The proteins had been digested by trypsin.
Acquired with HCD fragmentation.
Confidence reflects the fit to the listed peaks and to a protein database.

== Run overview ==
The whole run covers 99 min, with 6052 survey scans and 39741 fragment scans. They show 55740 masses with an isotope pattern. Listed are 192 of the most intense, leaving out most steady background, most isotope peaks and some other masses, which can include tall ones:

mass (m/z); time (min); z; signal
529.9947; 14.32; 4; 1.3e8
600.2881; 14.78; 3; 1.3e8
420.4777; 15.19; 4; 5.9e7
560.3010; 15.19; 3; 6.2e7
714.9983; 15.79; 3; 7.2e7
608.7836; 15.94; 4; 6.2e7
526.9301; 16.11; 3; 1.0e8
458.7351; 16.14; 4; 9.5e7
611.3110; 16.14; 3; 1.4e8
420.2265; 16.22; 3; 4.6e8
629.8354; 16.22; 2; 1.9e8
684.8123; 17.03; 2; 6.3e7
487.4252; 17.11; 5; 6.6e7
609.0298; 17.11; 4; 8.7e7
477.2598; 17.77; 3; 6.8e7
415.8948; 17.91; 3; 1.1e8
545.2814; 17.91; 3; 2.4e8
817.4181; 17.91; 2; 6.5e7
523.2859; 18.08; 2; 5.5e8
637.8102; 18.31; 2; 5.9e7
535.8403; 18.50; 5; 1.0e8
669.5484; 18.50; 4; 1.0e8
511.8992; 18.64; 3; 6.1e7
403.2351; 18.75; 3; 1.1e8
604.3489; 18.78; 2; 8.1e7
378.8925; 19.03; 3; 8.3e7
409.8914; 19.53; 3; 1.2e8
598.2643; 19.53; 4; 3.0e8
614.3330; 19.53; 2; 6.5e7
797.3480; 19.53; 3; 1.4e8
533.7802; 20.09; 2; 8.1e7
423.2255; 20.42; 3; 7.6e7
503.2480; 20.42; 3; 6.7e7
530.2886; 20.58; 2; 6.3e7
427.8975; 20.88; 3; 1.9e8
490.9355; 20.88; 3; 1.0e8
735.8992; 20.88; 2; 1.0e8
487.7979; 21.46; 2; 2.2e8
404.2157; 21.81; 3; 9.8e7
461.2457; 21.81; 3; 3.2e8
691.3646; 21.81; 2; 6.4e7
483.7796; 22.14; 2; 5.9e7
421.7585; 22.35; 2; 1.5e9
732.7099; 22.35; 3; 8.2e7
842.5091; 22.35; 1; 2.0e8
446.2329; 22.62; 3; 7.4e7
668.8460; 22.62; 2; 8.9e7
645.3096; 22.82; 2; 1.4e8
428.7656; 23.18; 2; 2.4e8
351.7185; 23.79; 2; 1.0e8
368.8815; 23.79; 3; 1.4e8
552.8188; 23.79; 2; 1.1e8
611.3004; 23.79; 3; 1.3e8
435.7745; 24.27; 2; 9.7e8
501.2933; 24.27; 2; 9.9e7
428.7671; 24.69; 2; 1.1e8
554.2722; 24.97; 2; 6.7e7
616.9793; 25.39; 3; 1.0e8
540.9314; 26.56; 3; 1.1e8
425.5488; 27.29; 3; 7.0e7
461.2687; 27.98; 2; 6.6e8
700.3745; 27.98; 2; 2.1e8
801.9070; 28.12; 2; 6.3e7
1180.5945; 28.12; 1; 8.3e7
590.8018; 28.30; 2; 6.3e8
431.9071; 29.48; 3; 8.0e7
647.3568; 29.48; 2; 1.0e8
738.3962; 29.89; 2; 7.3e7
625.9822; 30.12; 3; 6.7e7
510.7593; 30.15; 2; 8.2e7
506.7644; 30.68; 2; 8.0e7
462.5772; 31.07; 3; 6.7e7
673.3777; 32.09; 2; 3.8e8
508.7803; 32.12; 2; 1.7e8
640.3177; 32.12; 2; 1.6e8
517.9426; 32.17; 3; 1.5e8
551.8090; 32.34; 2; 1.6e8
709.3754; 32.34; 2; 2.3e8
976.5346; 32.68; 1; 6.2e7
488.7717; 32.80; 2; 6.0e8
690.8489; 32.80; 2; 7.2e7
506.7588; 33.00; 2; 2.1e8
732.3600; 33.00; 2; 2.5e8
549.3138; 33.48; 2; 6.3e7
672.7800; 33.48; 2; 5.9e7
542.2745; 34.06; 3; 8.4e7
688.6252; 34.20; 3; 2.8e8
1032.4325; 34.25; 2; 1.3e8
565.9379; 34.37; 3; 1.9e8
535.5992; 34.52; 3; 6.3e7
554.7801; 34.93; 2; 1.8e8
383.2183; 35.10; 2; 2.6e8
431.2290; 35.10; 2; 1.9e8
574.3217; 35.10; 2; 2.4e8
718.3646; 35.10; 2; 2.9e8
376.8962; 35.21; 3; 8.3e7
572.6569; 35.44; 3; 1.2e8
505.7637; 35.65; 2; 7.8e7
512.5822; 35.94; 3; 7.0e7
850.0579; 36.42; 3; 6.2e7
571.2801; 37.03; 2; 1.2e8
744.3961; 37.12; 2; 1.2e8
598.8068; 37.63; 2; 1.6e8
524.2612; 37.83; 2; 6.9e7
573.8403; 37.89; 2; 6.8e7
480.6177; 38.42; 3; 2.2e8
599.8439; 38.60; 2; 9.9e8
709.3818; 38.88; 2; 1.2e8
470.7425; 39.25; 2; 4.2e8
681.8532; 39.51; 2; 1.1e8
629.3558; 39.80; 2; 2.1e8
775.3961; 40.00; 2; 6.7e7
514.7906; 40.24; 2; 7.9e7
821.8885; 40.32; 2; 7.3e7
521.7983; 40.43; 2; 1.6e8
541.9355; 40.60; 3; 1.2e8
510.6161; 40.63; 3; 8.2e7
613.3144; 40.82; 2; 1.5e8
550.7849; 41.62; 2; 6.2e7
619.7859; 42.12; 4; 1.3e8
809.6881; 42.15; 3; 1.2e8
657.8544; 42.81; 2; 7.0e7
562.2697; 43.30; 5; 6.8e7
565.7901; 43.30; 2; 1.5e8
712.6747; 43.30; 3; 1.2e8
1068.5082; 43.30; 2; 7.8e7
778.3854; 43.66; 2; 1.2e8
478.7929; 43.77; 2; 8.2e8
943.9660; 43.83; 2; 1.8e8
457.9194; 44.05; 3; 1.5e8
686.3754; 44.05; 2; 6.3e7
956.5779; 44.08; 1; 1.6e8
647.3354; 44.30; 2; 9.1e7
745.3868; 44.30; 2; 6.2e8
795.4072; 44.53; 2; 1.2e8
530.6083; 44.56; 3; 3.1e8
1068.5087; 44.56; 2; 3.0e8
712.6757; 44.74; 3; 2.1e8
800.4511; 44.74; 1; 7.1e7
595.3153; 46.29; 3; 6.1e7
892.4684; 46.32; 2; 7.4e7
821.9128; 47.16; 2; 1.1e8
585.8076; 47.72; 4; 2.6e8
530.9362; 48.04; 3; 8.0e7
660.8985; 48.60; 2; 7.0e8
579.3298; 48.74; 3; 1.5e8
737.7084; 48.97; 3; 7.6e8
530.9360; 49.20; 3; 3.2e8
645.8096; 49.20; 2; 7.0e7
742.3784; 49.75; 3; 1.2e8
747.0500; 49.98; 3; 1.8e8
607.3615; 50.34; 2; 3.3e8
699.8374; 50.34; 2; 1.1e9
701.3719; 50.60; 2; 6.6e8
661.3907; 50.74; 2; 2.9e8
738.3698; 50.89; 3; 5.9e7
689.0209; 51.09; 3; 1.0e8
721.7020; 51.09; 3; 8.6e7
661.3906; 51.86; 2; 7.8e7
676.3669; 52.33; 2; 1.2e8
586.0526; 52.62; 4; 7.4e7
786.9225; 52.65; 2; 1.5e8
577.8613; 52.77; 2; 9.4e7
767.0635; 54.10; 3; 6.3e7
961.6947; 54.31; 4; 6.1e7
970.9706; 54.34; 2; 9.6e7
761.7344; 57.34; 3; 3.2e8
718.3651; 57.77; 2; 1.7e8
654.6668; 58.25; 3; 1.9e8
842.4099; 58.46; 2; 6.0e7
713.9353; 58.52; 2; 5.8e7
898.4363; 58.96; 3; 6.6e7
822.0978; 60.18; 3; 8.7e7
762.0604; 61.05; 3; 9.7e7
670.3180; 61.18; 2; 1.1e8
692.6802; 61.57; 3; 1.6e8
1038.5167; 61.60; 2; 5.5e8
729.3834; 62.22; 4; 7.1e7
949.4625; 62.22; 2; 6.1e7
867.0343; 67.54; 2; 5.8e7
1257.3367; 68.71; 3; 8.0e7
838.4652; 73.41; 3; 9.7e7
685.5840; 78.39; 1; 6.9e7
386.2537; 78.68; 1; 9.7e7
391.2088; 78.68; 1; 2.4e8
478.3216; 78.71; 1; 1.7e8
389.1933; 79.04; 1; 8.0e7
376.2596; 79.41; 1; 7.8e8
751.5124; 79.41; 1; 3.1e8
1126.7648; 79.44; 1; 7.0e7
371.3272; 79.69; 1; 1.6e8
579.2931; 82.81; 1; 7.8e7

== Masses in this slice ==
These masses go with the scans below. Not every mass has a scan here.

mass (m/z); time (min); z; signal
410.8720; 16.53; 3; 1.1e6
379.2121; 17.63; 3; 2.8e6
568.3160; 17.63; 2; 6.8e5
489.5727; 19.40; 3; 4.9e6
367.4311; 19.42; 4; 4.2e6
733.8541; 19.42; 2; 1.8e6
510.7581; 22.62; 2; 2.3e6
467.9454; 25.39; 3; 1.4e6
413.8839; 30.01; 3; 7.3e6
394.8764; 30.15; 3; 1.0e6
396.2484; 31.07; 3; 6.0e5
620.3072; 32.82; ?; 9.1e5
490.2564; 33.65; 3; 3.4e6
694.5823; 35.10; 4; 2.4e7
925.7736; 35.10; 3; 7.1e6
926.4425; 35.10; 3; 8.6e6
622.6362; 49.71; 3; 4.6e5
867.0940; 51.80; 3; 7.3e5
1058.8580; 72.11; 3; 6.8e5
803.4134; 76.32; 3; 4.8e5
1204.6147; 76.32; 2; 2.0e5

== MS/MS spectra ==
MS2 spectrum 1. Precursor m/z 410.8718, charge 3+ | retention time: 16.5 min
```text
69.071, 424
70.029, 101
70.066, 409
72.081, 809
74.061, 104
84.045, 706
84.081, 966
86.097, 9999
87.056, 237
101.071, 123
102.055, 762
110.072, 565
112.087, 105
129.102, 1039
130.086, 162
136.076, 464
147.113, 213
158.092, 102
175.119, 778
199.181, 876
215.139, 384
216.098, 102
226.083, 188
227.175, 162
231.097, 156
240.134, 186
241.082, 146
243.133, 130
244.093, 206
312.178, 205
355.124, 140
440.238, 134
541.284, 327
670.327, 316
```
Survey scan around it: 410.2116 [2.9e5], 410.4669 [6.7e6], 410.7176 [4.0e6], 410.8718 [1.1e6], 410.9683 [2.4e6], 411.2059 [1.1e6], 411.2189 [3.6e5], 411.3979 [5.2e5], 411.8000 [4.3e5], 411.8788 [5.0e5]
Ion assignments:
72.081 → imm. V
74.061 → y1 2+
84.081 → imm. K-NH3
129.102 → y1-H2O
130.086 → y1-NH3
136.076 → imm. Y
147.113 → y1
Top hit: TKDYVGDAAYK (60%)

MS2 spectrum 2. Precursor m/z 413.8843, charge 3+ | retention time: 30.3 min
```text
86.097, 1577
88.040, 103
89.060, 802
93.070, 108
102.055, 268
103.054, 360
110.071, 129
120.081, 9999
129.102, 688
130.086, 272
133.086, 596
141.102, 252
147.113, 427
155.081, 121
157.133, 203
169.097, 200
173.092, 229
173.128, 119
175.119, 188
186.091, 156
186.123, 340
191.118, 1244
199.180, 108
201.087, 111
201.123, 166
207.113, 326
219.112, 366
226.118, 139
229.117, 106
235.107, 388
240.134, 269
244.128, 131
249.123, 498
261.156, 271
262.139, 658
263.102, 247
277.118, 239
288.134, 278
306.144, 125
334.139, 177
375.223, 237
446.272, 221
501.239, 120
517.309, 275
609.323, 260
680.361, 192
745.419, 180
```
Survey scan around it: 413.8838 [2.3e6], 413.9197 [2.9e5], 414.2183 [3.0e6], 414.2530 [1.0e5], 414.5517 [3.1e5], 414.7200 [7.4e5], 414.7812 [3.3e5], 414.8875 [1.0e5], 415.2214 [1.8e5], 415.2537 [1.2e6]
Ion assignments:
86.097 → imm. L/I
88.040 → imm. D
102.055 → imm. E
120.081 → imm. F
129.102 → y1-H2O
130.086 → y1-NH3
147.113 → y1
173.092 → internal-EA-CO
191.118 → internal-AF-CO
201.087 → internal-EA
201.123 → internal-DL-CO
219.112 → internal-AF
229.117 → internal-DL
235.107 → internal-FD-CO
244.128 → y2-NH3
249.123 → a2
261.156 → y2
263.102 → internal-FD
277.118 → b2
334.139 → internal-AFD
446.272 → y3
517.309 → y4
745.419 → y6
Top hit: FEAFDLAK(cam)NK (75%)

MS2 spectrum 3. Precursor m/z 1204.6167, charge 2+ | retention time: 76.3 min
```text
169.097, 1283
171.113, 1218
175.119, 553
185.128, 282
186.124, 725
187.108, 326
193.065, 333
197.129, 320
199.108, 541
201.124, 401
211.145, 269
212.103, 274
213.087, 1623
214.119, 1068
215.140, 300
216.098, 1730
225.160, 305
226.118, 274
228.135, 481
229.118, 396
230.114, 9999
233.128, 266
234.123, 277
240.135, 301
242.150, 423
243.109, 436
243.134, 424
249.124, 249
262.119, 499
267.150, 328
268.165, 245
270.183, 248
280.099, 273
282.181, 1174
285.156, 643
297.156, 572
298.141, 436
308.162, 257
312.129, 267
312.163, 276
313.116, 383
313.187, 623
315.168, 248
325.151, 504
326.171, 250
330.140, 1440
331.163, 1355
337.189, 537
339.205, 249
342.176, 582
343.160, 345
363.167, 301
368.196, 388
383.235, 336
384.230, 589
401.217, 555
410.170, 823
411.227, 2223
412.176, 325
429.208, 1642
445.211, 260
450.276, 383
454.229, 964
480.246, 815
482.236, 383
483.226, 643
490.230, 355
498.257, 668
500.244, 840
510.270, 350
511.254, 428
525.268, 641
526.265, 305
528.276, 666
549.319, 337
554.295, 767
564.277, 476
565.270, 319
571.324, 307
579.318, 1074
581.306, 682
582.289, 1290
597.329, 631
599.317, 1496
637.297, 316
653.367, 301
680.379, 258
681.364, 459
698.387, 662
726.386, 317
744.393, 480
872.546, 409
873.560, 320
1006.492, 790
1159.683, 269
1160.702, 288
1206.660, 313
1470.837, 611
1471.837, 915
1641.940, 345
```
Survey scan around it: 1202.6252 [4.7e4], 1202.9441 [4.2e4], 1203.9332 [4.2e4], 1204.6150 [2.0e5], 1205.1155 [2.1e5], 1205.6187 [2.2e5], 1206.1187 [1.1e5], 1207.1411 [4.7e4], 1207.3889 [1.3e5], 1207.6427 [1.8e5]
Ion assignments:
171.113 → b2
212.103 → y2-H2O
213.087 → y2-NH3
230.114 → y2
240.135 → b3-H2O
268.165 → internal-VPA
282.181 → internal-PAL
297.156 → internal-VSQ-H2O
312.129 → internal-SQN-H2O
313.187 → internal-NVV
315.168 → internal-VSQ
330.140 → internal-SQN
331.163 → y3
342.176 → internal-QNV
343.160 → internal-DLN
363.167 → internal-NFT
368.196 → b4-H2O
410.170 → internal-FFD
411.227 → internal-PALE
429.208 → internal-VSQN
482.236 → b5-H2O
483.226 → b5-NH3
490.230 → internal-FDLN
498.257 → internal-PALES
500.244 → b5
571.324 → a6
581.306 → b6-H2O
582.289 → b6-NH3
597.329 → internal-PALESV
599.317 → b6
680.379 → b7-H2O
681.364 → b7-NH3
698.387 → b7
Top hit: AVSQNVVPALESVFFDLNFTPN (90%)

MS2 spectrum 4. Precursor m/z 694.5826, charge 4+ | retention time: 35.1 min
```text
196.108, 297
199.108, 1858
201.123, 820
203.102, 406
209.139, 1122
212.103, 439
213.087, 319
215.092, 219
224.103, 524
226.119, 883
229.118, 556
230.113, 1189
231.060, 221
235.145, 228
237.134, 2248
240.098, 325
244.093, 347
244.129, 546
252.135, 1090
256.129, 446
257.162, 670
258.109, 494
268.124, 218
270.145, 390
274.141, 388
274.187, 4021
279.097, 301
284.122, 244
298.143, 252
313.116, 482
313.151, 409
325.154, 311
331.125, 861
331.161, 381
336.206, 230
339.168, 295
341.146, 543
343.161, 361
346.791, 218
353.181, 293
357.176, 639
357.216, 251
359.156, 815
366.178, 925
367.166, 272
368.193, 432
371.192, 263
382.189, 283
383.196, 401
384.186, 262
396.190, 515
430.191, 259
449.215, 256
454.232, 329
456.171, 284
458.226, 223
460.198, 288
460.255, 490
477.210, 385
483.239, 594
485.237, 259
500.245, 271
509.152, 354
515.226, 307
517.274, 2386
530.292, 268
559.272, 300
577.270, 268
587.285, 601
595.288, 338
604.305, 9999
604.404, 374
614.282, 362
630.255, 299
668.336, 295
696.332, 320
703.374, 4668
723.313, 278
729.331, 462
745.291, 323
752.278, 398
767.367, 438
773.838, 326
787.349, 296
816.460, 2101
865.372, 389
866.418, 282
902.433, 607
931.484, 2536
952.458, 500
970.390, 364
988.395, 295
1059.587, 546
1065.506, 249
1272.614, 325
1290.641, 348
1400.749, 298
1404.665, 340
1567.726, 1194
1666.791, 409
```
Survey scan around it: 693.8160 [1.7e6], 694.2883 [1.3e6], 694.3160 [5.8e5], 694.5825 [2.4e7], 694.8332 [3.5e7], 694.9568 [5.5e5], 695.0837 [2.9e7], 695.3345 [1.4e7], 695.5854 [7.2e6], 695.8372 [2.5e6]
Ion assignments:
199.108 → internal-PT
201.123 → internal-EV-CO
203.102 → internal-TT
209.139 → internal-VH-CO
212.103 → internal-TQ-H2O
224.103 → b3-H2O
229.118 → internal-EV
230.113 → internal-TQ
231.060 → internal-DD
237.134 → internal-VH
240.098 → internal-QE-H2O
244.093 → internal-GGE
244.129 → internal-DK
252.135 → internal-PTA-H2O
256.129 → internal-TAT-H2O
257.162 → y2-NH3
258.109 → internal-QE
270.145 → internal-PTA
274.141 → internal-TAT
274.187 → y2
279.097 → internal-YD
313.151 → internal-TTQ-H2O
325.154 → b4-H2O
331.125 → internal-SGGE
331.161 → internal-TTQ
336.206 → internal-VHV
339.168 → internal-QEV-H2O
341.146 → internal-TQE-H2O
343.161 → b4
357.176 → internal-QEV
357.216 → internal-KDL
359.156 → internal-TQE
366.178 → internal-EVH
371.192 → internal-PTAT
396.190 → b5-H2O
458.226 → internal-TQEV
460.255 → y4
500.245 → y5-NH3
509.152 → internal-YDDD
515.226 → internal-HVYD
517.274 → y5
530.292 → y10 2+
587.285 → y6-NH3
604.305 → y6
703.374 → y7
816.460 → y8
902.433 → y16 2+
931.484 → y9
1059.587 → y10
1272.614 → y12-NH3
1404.665 → y13
1567.726 → y14
1666.791 → y15
Top hit: GSPTATTQEVHVYDDDKDLVSGGEVR (99%)

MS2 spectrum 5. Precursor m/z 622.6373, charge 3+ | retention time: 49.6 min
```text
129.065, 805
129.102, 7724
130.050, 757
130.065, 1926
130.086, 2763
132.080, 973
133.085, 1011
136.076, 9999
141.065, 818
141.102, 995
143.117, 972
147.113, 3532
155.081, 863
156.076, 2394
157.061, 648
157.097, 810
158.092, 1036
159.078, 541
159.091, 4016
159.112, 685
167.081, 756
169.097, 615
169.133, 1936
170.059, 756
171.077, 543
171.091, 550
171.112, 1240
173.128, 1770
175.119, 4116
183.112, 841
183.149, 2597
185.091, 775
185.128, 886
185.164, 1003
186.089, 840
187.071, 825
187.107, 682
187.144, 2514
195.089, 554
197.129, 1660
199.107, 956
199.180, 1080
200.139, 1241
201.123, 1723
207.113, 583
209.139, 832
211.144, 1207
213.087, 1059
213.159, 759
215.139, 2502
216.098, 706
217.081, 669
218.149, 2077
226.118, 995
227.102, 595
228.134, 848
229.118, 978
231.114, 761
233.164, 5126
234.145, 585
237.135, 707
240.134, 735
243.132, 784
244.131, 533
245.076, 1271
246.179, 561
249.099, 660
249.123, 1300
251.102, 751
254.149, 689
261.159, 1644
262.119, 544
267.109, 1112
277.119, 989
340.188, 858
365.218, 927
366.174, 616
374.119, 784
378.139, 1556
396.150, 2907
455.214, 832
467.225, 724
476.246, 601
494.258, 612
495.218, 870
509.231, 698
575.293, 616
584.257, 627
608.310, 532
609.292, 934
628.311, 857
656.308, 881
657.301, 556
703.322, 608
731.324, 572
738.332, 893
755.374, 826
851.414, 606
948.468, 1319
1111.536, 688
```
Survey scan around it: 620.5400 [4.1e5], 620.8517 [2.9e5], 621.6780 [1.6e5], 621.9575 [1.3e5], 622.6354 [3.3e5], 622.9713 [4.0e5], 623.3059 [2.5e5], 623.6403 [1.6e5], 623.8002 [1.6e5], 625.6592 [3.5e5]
Ion assignments:
129.102 → y1-H2O
130.086 → y1-NH3
136.076 → imm. Y
147.113 → y1
183.112 → y3 2+
200.139 → y2-H2O
201.123 → y2-NH3
218.149 → y2
233.164 → a2
261.159 → b2
340.188 → internal-PLE
365.218 → y3
366.174 → internal-EHV
374.119 → internal-EDE
378.139 → internal-EEH-H2O
396.150 → internal-EEH
455.214 → internal-PLED
476.246 → y4-H2O
494.258 → y4
495.218 → internal-EEHV
584.257 → internal-PLEDE
609.292 → y5
628.311 → a5
656.308 → b5
731.324 → internal-PLEDEF
738.332 → y6
755.374 → b6
851.414 → y7
948.468 → y8
1111.536 → y9
Top hit: FIEEHVYPLEDEFAK (99%)

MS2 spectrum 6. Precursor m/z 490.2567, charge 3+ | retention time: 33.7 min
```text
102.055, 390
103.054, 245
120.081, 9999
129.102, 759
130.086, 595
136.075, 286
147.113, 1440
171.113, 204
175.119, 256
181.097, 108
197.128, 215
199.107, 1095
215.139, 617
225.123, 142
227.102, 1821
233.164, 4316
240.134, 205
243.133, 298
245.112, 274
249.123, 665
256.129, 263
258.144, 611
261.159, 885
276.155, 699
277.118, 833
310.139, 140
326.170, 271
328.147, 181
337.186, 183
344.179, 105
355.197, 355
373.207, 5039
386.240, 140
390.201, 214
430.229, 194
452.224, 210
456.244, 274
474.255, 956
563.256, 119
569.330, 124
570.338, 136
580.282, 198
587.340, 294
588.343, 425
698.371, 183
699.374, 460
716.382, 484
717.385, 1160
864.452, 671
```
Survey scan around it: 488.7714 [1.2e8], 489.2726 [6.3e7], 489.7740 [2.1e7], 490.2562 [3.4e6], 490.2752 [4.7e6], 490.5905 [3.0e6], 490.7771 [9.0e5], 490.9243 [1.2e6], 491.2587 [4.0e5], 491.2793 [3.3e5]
Ion assignments:
102.055 → imm. E
120.081 → imm. F
136.075 → imm. Y
175.119 → y1
256.129 → b2-NH3
386.240 → b3
390.201 → internal-IFE
452.224 → y3
563.256 → y4-NH3
580.282 → y4
Top hit: SK(cam)IFENLQNYR (20%); (cam)-SKIFENLQNYR (15%)

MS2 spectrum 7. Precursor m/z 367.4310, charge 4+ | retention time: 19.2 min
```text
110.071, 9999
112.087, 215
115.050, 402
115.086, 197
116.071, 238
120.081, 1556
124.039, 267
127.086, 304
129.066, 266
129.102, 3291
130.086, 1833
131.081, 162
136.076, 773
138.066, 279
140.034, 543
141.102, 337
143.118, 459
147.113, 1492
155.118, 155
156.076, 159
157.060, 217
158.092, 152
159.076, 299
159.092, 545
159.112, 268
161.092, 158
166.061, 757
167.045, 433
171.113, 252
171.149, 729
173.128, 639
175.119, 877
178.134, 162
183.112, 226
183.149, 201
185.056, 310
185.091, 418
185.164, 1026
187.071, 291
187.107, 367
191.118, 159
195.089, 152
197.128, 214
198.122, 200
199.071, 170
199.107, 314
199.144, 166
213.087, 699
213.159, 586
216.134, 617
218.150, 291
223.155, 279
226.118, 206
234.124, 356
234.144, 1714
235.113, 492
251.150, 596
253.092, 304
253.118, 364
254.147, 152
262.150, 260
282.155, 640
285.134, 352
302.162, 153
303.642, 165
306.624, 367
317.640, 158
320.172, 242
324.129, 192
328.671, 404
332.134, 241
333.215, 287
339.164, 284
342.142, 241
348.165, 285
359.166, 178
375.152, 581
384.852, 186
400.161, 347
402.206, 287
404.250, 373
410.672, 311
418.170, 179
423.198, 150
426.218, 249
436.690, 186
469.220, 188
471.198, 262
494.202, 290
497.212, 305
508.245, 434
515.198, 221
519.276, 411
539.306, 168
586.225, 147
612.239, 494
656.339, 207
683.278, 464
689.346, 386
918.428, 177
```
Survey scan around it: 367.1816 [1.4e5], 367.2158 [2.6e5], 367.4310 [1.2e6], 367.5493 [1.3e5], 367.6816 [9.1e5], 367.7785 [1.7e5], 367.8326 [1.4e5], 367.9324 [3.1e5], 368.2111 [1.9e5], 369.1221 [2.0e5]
Ion assignments:
110.071 → imm. H
120.081 → imm. F
129.102 → y1-H2O
130.086 → y1-NH3
143.118 → internal-AV-CO
147.113 → y1
159.076 → internal-DA-CO
159.112 → internal-VS-CO
171.113 → internal-AV
185.056 → b2-NH3
185.091 → internal-PD-CO
187.071 → internal-DA
187.107 → internal-VS
213.087 → internal-PD
216.134 → y2-H2O
223.155 → internal-IH-CO
234.144 → y2
251.150 → internal-IH
253.092 → internal-HD
285.134 → internal-FH
324.129 → internal-HDA
328.671 → y6 2+
333.215 → y3
339.164 → y9 3+
384.852 → y10 3+
400.161 → internal-DFH
402.206 → y7 2+
404.250 → y4
423.198 → internal-HDAV
471.198 → internal-FHDA
497.212 → internal-HPDF
508.245 → y9 2+
519.276 → y5
612.239 → internal-PDFHD
656.339 → y6
683.278 → internal-PDFHDA
918.428 → y8
Top hit: NSIHPDFHDAVSK (99%)

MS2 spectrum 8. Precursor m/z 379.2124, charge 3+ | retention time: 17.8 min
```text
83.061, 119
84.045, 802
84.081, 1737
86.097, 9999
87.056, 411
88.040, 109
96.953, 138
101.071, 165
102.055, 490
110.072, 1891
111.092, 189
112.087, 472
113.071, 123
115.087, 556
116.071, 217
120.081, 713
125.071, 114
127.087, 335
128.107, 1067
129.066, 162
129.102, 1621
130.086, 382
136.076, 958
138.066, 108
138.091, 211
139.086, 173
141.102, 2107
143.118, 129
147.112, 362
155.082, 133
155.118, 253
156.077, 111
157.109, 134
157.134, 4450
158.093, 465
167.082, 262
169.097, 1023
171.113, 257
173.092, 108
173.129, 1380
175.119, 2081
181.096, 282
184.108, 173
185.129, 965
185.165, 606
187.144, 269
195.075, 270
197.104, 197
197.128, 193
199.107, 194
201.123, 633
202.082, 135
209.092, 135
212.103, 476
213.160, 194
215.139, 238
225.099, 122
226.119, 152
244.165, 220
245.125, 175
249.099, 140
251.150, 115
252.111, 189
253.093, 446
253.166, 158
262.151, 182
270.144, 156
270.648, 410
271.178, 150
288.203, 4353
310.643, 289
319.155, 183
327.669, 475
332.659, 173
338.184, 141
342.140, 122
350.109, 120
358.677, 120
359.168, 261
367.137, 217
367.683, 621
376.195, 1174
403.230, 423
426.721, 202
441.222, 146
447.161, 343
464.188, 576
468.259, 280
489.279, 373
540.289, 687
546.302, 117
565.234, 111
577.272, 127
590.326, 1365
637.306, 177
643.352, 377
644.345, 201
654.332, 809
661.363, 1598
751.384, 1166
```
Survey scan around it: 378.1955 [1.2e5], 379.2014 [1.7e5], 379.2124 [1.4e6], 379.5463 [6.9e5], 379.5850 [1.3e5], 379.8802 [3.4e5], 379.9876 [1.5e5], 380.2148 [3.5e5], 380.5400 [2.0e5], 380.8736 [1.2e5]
Ion assignments:
86.097 → imm. L/I
87.056 → imm. N
88.040 → imm. D
110.072 → imm. H
112.087 → imm. R-NH3
157.109 → y1-H2O
157.134 → a2
158.093 → y1-NH3
171.113 → internal-TP-CO
173.129 → internal-VT-CO
175.119 → y1
181.096 → internal-TP-H2O
184.108 → internal-PN-CO
185.129 → b2
185.165 → internal-LV-CO
199.107 → internal-TP
201.123 → internal-VT
212.103 → internal-PN
213.160 → internal-LV
225.099 → internal-HD-CO
252.111 → internal-NH
253.093 → internal-HD
270.648 → y4 2+
271.178 → y2-NH3
288.203 → y2
319.155 → y5-NH3 2+
327.669 → y5 2+
367.137 → internal-NHD
367.683 → y6-NH3 2+
376.195 → y6 2+
403.230 → y3
426.721 → y7 2+
464.188 → internal-PNHD
540.289 → y4
577.272 → internal-PNHDI
637.306 → y5-NH3
654.332 → y5
751.384 → y6
Top hit: ALVTPNHDIR (99%)

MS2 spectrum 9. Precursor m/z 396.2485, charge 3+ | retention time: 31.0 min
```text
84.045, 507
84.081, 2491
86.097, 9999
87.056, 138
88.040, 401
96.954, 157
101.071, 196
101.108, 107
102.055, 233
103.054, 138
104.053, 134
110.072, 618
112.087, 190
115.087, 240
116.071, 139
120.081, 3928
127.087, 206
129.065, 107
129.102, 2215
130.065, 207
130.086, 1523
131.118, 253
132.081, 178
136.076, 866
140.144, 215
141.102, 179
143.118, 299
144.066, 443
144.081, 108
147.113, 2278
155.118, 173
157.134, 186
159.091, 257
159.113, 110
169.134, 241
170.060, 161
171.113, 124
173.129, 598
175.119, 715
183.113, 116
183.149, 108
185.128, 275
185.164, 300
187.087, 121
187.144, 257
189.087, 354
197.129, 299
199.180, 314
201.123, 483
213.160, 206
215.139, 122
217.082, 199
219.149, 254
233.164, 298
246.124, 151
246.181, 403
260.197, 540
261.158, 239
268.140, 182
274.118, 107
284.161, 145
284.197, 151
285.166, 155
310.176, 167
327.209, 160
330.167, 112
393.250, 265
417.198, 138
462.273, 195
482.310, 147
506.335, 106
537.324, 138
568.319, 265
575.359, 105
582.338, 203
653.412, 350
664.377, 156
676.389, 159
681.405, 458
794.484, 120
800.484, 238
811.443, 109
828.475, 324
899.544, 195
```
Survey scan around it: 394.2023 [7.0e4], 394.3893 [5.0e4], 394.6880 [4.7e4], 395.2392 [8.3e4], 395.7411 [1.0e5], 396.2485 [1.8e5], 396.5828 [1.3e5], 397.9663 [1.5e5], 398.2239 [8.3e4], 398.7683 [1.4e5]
Ion assignments:
84.045 → imm. Q-NH3
84.081 → imm. K-NH3
86.097 → imm. L/I
101.071 → imm. Q
101.108 → imm. K
112.087 → imm. R-NH3
120.081 → imm. F
129.102 → y1-H2O
130.086 → y1-NH3
147.113 → y1
185.164 → internal-VI-CO
197.129 → y3 2+
213.160 → internal-VI
233.164 → internal-IF-CO
246.181 → y2
261.158 → internal-IF
284.161 → internal-PSV
285.166 → internal-QR
393.250 → y3
462.273 → b8-H2O 2+
506.335 → y4
537.324 → y9 2+
582.338 → b5
653.412 → a6
664.377 → b6-NH3
681.405 → b6
794.484 → b7
Top hit: LQRPSVIFVK (99%)

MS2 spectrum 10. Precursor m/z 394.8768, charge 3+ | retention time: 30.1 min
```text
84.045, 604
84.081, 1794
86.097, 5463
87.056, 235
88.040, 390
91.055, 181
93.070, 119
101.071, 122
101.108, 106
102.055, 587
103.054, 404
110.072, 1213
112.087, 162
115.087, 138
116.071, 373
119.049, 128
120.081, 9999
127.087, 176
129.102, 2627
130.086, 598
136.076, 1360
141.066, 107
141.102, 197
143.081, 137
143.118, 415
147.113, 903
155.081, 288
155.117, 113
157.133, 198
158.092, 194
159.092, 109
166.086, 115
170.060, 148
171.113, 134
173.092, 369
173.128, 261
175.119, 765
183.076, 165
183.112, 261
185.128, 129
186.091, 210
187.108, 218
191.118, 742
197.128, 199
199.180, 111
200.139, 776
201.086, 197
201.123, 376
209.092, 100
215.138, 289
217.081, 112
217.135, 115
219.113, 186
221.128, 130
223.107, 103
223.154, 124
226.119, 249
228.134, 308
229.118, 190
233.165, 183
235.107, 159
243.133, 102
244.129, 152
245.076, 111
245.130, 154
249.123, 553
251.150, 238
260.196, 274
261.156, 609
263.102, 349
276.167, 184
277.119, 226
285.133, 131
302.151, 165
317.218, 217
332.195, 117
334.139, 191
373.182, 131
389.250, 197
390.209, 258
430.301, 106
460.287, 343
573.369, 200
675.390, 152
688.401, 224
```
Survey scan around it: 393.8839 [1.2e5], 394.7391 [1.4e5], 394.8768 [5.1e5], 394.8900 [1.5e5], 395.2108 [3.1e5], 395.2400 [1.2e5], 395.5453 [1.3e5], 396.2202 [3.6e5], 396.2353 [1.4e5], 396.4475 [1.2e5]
Ion assignments:
84.045 → imm. E-H2O
84.081 → imm. K-NH3
86.097 → imm. L/I
87.056 → imm. N
88.040 → imm. D
101.108 → imm. K
102.055 → imm. E
120.081 → imm. F
129.102 → y1-H2O
130.086 → y1-NH3
147.113 → y1
157.133 → internal-LA-CO
173.092 → internal-EA-CO
183.076 → internal-EA-H2O
185.128 → internal-LA
191.118 → internal-AF-CO
200.139 → internal-AK
201.086 → internal-EA
201.123 → internal-DL-CO
219.113 → internal-AF
229.118 → internal-DL
235.107 → internal-FD-CO
244.129 → y2-NH3
249.123 → a2
261.156 → y2
263.102 → internal-FD
277.119 → b2
334.139 → internal-AFD
389.250 → y3
460.287 → y4
573.369 → y5
688.401 → y6
Top hit: FEAFDLAKNK (99%)

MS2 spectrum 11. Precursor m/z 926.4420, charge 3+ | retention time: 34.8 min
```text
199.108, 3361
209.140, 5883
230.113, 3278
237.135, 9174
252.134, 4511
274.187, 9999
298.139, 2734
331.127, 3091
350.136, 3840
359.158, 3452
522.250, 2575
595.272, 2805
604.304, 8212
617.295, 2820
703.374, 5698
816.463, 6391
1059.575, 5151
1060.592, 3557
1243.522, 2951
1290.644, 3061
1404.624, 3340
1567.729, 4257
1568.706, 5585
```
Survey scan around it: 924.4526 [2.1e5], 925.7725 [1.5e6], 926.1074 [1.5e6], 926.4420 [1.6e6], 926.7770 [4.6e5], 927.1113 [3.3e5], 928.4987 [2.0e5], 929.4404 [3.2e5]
Ion assignments:
274.187 → y2
331.127 → internal-SGGE
359.158 → internal-TQE
604.304 → y6
703.374 → y7
816.463 → y8
1059.575 → y10
1567.729 → y14
Top hit: GSPTATTQEVHVYDDDKDLVSGGEVR as its M+2 isotope (60%)

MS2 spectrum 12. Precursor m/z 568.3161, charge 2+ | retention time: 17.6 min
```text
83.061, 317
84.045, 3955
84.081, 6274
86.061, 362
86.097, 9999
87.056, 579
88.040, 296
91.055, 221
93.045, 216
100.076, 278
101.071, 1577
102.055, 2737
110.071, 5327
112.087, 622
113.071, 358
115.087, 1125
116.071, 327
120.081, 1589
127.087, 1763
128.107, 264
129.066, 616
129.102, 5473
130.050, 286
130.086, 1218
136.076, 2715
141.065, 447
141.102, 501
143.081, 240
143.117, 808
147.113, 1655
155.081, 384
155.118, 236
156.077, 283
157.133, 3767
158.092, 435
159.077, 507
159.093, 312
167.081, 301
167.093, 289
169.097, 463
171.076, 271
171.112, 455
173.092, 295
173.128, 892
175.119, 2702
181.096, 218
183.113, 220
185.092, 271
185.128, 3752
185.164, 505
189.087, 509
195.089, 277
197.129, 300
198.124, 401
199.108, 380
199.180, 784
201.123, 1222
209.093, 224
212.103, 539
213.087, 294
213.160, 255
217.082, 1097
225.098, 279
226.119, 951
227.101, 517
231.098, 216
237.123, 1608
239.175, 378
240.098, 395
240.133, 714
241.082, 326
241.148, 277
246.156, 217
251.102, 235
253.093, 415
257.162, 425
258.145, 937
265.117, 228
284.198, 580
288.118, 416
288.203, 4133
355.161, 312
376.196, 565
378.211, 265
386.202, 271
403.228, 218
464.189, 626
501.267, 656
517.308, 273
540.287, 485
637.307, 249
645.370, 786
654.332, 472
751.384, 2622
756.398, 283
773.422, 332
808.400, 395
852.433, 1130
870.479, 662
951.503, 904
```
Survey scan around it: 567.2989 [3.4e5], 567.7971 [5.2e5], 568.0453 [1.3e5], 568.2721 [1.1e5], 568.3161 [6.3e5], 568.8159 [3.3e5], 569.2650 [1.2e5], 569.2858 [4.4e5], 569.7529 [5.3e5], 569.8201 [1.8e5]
The same neutral mass as scan 8, at another charge and at about the same time. The peaks in common include scan 8's b2, y1, y2, y3, y4, y5, y6 and y6 2+.
Ion assignments:
86.097 → imm. L/I
87.056 → imm. N
88.040 → imm. D
110.071 → imm. H
112.087 → imm. R-NH3
157.133 → a2
158.092 → y1-NH3
175.119 → y1
185.128 → b2
284.198 → b3
288.203 → y2
376.196 → y6 2+
386.202 → y3-NH3
403.228 → y3
464.189 → internal-PNHD
540.287 → y4
637.307 → y5-NH3
654.332 → y5
751.384 → y6
852.433 → y7
951.503 → y8
Top hit: ALVTPNHDIR (99%)

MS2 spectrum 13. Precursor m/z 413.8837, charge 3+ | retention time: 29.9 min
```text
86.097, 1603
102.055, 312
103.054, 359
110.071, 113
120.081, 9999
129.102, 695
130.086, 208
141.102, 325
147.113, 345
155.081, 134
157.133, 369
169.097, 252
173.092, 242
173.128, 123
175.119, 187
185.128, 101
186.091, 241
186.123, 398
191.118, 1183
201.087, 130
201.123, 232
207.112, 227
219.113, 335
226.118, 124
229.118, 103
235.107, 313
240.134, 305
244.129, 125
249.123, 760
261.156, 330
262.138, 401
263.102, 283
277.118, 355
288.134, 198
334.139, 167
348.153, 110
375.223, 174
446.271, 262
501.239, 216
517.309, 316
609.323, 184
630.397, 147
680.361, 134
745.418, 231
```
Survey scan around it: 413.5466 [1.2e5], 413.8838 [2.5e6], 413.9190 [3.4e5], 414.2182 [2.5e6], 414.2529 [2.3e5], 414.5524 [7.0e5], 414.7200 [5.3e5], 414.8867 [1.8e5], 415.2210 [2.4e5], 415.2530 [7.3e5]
Relative to scan 10, the neutral mass is about 57.02 Da heavier. Recurring here: that scan's b2, y1 and y2. Shifted by that mass: that scan's y3 to 446.271, y4 to 517.309, y5 to 630.397, y6 to 745.418.
Ion assignments:
86.097 → imm. L/I
102.055 → imm. E
120.081 → imm. F
129.102 → y1-H2O
130.086 → y1-NH3
147.113 → y1
157.133 → internal-LA-CO
173.092 → internal-EA-CO
185.128 → internal-LA
191.118 → internal-AF-CO
201.087 → internal-EA
201.123 → internal-DL-CO
219.113 → internal-AF
229.118 → internal-DL
235.107 → internal-FD-CO
244.129 → y2-NH3
249.123 → a2
261.156 → y2
263.102 → internal-FD
277.118 → b2
334.139 → internal-AFD
348.153 → b3
446.271 → y3
517.309 → y4
630.397 → y5
745.418 → y6
Top hit: FEAFDLAK(cam)NK (75%)

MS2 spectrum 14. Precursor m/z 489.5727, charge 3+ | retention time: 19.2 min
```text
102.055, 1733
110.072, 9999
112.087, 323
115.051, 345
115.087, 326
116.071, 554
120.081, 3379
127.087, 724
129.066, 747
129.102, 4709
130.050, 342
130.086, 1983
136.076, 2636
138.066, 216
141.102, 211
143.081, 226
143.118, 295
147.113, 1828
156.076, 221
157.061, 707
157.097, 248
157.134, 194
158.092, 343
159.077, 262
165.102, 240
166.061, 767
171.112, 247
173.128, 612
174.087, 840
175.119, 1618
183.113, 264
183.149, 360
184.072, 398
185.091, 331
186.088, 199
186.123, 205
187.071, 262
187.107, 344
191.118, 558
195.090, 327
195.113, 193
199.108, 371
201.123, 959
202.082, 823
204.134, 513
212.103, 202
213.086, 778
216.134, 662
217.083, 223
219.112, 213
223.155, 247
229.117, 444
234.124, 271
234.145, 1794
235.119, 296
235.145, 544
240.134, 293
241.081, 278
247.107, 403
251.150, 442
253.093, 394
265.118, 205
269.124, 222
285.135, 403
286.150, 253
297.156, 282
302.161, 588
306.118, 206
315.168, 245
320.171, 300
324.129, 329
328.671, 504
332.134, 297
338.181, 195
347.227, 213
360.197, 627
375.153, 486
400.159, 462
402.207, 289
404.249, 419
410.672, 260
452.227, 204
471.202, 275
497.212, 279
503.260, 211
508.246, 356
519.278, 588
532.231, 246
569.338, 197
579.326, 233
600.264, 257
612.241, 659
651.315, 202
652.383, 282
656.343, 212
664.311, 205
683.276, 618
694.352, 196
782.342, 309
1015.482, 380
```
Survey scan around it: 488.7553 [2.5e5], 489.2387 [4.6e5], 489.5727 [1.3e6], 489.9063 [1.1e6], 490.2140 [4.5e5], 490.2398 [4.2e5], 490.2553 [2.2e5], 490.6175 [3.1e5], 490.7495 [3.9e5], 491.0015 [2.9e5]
Same neutral mass as scan 7, at another charge and at about the same time. The peaks in common include that scan's y1, y2, y4, y5, y6, y6 2+, y7 2+ and y9 2+.
Ion assignments:
110.072 → imm. H
120.081 → imm. F
129.102 → y1-H2O
130.086 → y1-NH3
143.118 → internal-AV-CO
147.113 → y1
159.077 → internal-DA-CO
171.112 → internal-AV
173.128 → internal-SI-CO
174.087 → a2
183.113 → internal-SI-H2O
184.072 → b2-H2O
185.091 → internal-PD-CO
187.071 → internal-DA
187.107 → internal-VS
201.123 → internal-SI
202.082 → b2
213.086 → internal-PD
216.134 → y2-H2O
223.155 → internal-IH-CO
234.145 → y2
235.119 → internal-HP
251.150 → internal-IH
253.093 → internal-HD
285.135 → internal-FH
297.156 → b3-H2O
315.168 → b3
320.171 → internal-SIH-H2O
324.129 → internal-HDA
328.671 → y6 2+
338.181 → internal-SIH
400.159 → internal-DFH
402.207 → y7 2+
404.249 → y4
452.227 → b4
471.202 → internal-FHDA
497.212 → internal-HPDF
508.246 → y9 2+
519.278 → y5
532.231 → b9 2+
612.241 → internal-PDFHD
656.343 → y6
664.311 → b6
683.276 → internal-PDFHDA
1015.482 → y9
Top hit: NSIHPDFHDAVSK (99%)

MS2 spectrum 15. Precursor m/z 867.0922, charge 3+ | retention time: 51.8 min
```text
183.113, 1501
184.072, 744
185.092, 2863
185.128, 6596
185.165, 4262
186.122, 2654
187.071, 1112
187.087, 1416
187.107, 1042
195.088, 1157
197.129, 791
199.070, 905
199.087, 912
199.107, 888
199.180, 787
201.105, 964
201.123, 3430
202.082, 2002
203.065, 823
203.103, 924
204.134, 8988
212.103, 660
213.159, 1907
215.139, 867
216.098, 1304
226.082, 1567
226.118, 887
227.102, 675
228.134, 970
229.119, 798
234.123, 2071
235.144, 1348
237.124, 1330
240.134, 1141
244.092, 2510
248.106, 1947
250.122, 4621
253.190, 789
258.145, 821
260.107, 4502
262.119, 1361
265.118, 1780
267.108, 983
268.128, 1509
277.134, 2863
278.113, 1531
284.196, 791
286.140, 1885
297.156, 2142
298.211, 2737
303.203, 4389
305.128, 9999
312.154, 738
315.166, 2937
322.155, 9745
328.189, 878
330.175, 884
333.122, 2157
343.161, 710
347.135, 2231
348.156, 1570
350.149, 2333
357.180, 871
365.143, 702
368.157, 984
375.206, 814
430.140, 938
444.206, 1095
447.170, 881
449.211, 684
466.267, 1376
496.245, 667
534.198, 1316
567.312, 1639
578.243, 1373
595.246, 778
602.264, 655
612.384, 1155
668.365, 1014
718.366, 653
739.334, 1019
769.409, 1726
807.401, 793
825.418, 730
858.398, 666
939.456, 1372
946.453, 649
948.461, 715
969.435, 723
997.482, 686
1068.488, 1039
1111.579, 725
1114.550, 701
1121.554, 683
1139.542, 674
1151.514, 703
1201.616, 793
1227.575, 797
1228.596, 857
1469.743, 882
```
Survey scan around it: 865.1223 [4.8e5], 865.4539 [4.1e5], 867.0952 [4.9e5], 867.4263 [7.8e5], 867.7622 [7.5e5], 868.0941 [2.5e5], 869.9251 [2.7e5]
Ion assignments:
186.122 → y2-H2O
187.107 → y2-NH3
204.134 → y2
297.156 → internal-NSI-H2O
303.203 → y3
315.166 → internal-NSI
322.155 → a2
343.161 → internal-NEV
347.135 → internal-YNS-H2O
350.149 → b2
357.180 → internal-LNE
365.143 → internal-YNS
368.157 → internal-TEH
444.206 → internal-SLNE
447.170 → b3-NH3
466.267 → y4
534.198 → b4-NH3
567.312 → y5
668.365 → y6
769.409 → y7
1111.579 → y10
1469.743 → y14
Top hit: WYNSIVTEHGTSLNEVTTTYVGK (90%)

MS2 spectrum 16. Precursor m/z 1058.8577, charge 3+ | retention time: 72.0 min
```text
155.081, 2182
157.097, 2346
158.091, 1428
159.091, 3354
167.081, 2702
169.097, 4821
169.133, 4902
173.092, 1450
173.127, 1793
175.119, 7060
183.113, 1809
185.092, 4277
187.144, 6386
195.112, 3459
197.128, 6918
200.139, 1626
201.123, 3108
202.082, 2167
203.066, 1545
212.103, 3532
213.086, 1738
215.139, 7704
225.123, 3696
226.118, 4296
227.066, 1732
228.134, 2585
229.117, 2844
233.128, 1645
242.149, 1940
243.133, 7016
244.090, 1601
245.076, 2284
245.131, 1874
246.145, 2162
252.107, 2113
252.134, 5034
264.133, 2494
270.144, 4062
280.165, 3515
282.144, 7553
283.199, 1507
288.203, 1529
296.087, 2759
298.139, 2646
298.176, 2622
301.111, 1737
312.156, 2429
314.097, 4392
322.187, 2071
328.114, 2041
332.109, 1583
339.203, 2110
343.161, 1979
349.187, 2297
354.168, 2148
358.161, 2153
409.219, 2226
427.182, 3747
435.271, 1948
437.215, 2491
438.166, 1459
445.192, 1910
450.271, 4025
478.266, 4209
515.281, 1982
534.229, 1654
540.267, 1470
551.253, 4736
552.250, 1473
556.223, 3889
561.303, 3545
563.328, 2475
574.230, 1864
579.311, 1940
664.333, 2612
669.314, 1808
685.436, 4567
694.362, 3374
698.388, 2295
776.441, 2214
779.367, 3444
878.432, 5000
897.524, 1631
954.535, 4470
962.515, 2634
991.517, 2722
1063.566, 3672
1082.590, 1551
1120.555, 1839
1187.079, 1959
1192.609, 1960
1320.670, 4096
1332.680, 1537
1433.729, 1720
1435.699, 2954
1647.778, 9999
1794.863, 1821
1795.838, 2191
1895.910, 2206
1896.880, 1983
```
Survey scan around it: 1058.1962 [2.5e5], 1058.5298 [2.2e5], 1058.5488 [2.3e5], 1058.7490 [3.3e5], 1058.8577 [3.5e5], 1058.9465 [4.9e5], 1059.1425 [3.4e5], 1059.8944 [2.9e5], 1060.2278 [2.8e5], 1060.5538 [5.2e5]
Ion assignments:
158.091 → y1-NH3
159.091 → imm. W
175.119 → y1
201.123 → a2
229.117 → b2
322.187 → y2
358.161 → b3
435.271 → y3
563.328 → y4
776.441 → y6
962.515 → y7
1063.566 → y8
1192.609 → y9
1320.670 → y10
1435.699 → y11
1647.778 → y13
1794.863 → y14
1895.910 → y15
Top hit: DLEDVIITPSPVTFPDDQETWNVQLFR (99%)

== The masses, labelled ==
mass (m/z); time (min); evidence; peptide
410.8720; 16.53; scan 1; TKDYVGDAAYK (uncertain)
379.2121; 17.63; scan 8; ALVTPNHDIR
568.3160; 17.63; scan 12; ALVTPNHDIR
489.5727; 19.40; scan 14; NSIHPDFHDAVSK
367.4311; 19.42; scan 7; NSIHPDFHDAVSK
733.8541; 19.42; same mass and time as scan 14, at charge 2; NSIHPDFHDAVSK
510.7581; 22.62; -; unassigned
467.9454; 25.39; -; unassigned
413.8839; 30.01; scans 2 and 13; FEAFDLAK(cam)NK (uncertain)
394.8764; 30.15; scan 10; FEAFDLAKNK
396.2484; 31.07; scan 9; LQRPSVIFVK
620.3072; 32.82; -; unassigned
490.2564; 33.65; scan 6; SK(cam)IFENLQNYR (only a guess)
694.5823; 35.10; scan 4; GSPTATTQEVHVYDDDKDLVSGGEVR
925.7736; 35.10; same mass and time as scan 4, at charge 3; GSPTATTQEVHVYDDDKDLVSGGEVR
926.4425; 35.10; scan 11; GSPTATTQEVHVYDDDKDLVSGGEVR as its M+2 isotope (uncertain)
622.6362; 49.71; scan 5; FIEEHVYPLEDEFAK
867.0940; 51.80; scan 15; WYNSIVTEHGTSLNEVTTTYVGK
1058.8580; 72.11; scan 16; DLEDVIITPSPVTFPDDQETWNVQLFR
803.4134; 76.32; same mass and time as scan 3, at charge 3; AVSQNVVPALESVFFDLNFTPN
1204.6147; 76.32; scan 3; AVSQNVVPALESVFFDLNFTPN